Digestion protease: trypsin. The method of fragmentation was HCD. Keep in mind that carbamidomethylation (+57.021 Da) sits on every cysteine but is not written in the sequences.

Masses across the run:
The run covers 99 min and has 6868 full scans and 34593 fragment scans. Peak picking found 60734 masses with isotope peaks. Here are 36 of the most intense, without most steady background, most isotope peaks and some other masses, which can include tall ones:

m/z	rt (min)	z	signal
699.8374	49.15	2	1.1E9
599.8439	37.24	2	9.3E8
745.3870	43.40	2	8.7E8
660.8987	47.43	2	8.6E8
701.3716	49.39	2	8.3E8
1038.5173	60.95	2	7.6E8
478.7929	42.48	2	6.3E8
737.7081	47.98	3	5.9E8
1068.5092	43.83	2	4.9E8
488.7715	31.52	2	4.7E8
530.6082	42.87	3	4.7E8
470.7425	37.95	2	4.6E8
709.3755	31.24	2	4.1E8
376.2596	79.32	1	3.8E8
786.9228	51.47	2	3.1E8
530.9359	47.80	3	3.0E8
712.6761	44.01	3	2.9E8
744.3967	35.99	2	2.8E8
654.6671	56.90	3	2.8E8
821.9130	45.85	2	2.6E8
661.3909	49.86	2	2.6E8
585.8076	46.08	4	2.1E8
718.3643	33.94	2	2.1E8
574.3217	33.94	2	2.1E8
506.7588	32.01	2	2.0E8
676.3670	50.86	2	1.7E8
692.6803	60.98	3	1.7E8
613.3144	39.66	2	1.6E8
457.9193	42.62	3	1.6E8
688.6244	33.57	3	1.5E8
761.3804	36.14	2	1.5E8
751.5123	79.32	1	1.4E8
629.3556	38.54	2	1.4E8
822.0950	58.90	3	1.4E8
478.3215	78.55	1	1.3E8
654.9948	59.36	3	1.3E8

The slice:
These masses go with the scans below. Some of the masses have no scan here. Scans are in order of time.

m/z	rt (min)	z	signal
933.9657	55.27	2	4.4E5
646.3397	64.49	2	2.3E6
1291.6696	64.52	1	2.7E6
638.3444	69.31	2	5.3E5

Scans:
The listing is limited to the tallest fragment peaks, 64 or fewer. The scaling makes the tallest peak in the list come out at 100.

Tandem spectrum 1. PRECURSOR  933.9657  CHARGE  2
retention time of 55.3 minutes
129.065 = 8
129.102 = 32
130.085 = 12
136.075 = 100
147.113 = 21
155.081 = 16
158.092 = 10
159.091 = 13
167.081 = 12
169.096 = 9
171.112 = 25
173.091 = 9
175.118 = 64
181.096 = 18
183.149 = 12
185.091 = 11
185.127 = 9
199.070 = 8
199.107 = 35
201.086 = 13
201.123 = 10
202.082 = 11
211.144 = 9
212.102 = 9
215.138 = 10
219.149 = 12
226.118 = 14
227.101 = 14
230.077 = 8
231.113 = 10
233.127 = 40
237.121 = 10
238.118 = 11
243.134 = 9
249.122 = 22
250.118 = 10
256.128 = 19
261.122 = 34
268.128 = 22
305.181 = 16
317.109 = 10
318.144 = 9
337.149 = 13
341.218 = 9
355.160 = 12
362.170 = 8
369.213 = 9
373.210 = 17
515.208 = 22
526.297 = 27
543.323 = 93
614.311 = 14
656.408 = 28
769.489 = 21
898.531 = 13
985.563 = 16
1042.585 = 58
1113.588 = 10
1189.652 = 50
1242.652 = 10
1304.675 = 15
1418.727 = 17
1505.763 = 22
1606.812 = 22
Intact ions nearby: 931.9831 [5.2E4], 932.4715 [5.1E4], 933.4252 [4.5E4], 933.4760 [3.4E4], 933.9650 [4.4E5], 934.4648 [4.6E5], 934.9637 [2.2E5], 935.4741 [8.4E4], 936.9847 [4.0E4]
Hits:
1) YPTSNDFGSEIIPSAIR [99%]
Identified fragments: [(136.075, "Y immonium"), (158.092, "y1-NH3"), (167.081, "int PS-H2O"), (171.112, "int PT-CO"), (175.118, "y1"), (181.096, "int PT-H2O"), (183.149, "int IP-CO"), (185.091, "int PS"), (185.127, "int AI"), (199.107, "int PT"), (202.082, "int SN"), (211.144, "int IP"), (215.138, "int EI-CO"), (230.077, "int ND"), (233.127, "a2"), (238.118, "int PSA-H2O"), (243.134, "int EI"), (256.128, "int PSA"), (261.122, "b2"), (317.109, "int SND"), (362.170, "b3"), (369.213, "int IPSA"), (515.208, "int PTSND"), (526.297, "y5-NH3"), (543.323, "y5"), (656.408, "y6"), (769.489, "y7"), (898.531, "y8"), (985.563, "y9"), (1042.585, "y10"), (1189.652, "y11"), (1304.675, "y12"), (1418.727, "y13"), (1505.763, "y14"), (1606.812, "y15")]

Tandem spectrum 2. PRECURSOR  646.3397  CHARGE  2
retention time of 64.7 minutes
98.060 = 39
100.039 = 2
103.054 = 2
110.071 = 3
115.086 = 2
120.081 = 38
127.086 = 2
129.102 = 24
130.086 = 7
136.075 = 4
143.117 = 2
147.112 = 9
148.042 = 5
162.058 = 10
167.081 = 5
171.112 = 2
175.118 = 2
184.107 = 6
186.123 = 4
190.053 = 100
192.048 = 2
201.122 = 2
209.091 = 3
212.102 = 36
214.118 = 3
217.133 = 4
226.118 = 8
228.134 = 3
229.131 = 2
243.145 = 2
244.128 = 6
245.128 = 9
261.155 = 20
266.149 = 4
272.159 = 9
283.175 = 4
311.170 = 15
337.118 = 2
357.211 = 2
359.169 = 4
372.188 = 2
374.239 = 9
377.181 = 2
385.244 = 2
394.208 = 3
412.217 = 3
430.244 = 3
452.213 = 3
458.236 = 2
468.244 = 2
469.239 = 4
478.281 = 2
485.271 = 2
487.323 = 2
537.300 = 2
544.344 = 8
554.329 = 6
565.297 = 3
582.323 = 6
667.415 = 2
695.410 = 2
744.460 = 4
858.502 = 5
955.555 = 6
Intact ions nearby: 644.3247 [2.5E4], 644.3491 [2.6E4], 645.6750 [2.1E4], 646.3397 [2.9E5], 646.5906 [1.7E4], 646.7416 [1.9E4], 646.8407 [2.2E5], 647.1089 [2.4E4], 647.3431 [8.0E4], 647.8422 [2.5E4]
Hits:
1) (+42.01)-M(+15.99)FPNVTGLLNK [99%]
Identified fragments: [(120.081, "F immonium"), (129.102, "y1-H2O"), (130.086, "y1-NH3"), (143.117, "int GL-CO"), (147.112, "y1"), (162.058, "a1"), (171.112, "int GL"), (184.107, "int PN-CO"), (186.123, "int NV-CO"), (190.053, "b1"), (201.122, "int VT"), (212.102, "int PN"), (214.118, "int NV"), (217.133, "int FP-CO"), (228.134, "int LN"), (243.145, "y2-H2O"), (244.128, "y2-NH3"), (245.128, "int FP"), (261.155, "y2"), (272.159, "int TGL"), (311.170, "int PNV"), (337.118, "b2"), (357.211, "y3-NH3"), (359.169, "int FPN"), (372.188, "int NVTG"), (374.239, "y3"), (385.244, "int TGLL"), (412.217, "int PNVT"), (458.236, "int FPNV"), (469.239, "int PNVTG"), (478.281, "y9++"), (487.323, "y4"), (544.344, "y5"), (582.323, "int PNVTGL"), (744.460, "y7"), (858.502, "y8"), (955.555, "y9")]

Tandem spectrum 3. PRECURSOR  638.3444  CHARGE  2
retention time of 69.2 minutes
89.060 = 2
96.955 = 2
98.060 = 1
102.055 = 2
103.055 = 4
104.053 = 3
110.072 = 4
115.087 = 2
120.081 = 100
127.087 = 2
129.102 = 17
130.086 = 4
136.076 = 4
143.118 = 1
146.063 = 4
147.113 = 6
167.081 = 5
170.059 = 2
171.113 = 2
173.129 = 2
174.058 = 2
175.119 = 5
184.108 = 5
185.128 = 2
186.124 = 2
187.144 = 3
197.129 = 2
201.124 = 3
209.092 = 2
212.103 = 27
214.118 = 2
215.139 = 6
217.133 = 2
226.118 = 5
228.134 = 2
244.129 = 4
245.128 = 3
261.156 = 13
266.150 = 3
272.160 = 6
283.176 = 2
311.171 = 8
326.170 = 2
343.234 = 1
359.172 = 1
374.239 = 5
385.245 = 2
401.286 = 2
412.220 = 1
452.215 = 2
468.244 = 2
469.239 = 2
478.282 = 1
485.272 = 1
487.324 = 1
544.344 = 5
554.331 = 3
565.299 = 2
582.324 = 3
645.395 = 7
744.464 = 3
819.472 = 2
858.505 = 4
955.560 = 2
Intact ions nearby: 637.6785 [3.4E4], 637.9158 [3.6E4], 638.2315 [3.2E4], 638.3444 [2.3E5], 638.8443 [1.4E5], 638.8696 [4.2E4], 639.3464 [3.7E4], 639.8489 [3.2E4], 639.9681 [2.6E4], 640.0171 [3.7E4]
Against scan 2, this peptide measures about 15.99 Da lighter. The peaks in common include that scan's y2, y3, y4, y5, y7, y8, y9 and y9++. Moved by the same mass: scan 2's b1 to 174.058.
Hits:
1) (+42.01)-MFPNVTGLLNK [99%]
Identified fragments: [(104.053, "M immonium"), (120.081, "F immonium"), (129.102, "y1-H2O"), (130.086, "y1-NH3"), (143.118, "int GL-CO"), (146.063, "a1"), (147.113, "y1"), (171.113, "int GL"), (173.129, "int VT-CO"), (174.058, "b1"), (184.108, "int PN-CO"), (186.124, "int NV-CO"), (201.124, "int VT"), (212.103, "int PN"), (214.118, "int NV"), (217.133, "int FP-CO"), (228.134, "int LN"), (244.129, "y2-NH3"), (245.128, "int FP"), (261.156, "y2"), (272.160, "int TGL"), (311.171, "int PNV"), (359.172, "int FPN"), (374.239, "y3"), (385.245, "int TGLL"), (412.220, "int PNVT"), (469.239, "int PNVTG"), (478.282, "y9++"), (487.324, "y4"), (544.344, "y5"), (582.324, "int PNVTGL"), (645.395, "y6"), (744.464, "y7"), (858.505, "y8"), (955.560, "y9")]

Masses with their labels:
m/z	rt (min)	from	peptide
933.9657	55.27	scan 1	YPTSNDFGSEIIPSAIR
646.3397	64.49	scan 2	(+42.01)-M(+15.99)FPNVTGLLNK
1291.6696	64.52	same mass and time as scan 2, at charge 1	(+42.01)-M(+15.99)FPNVTGLLNK
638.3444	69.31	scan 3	(+42.01)-MFPNVTGLLNK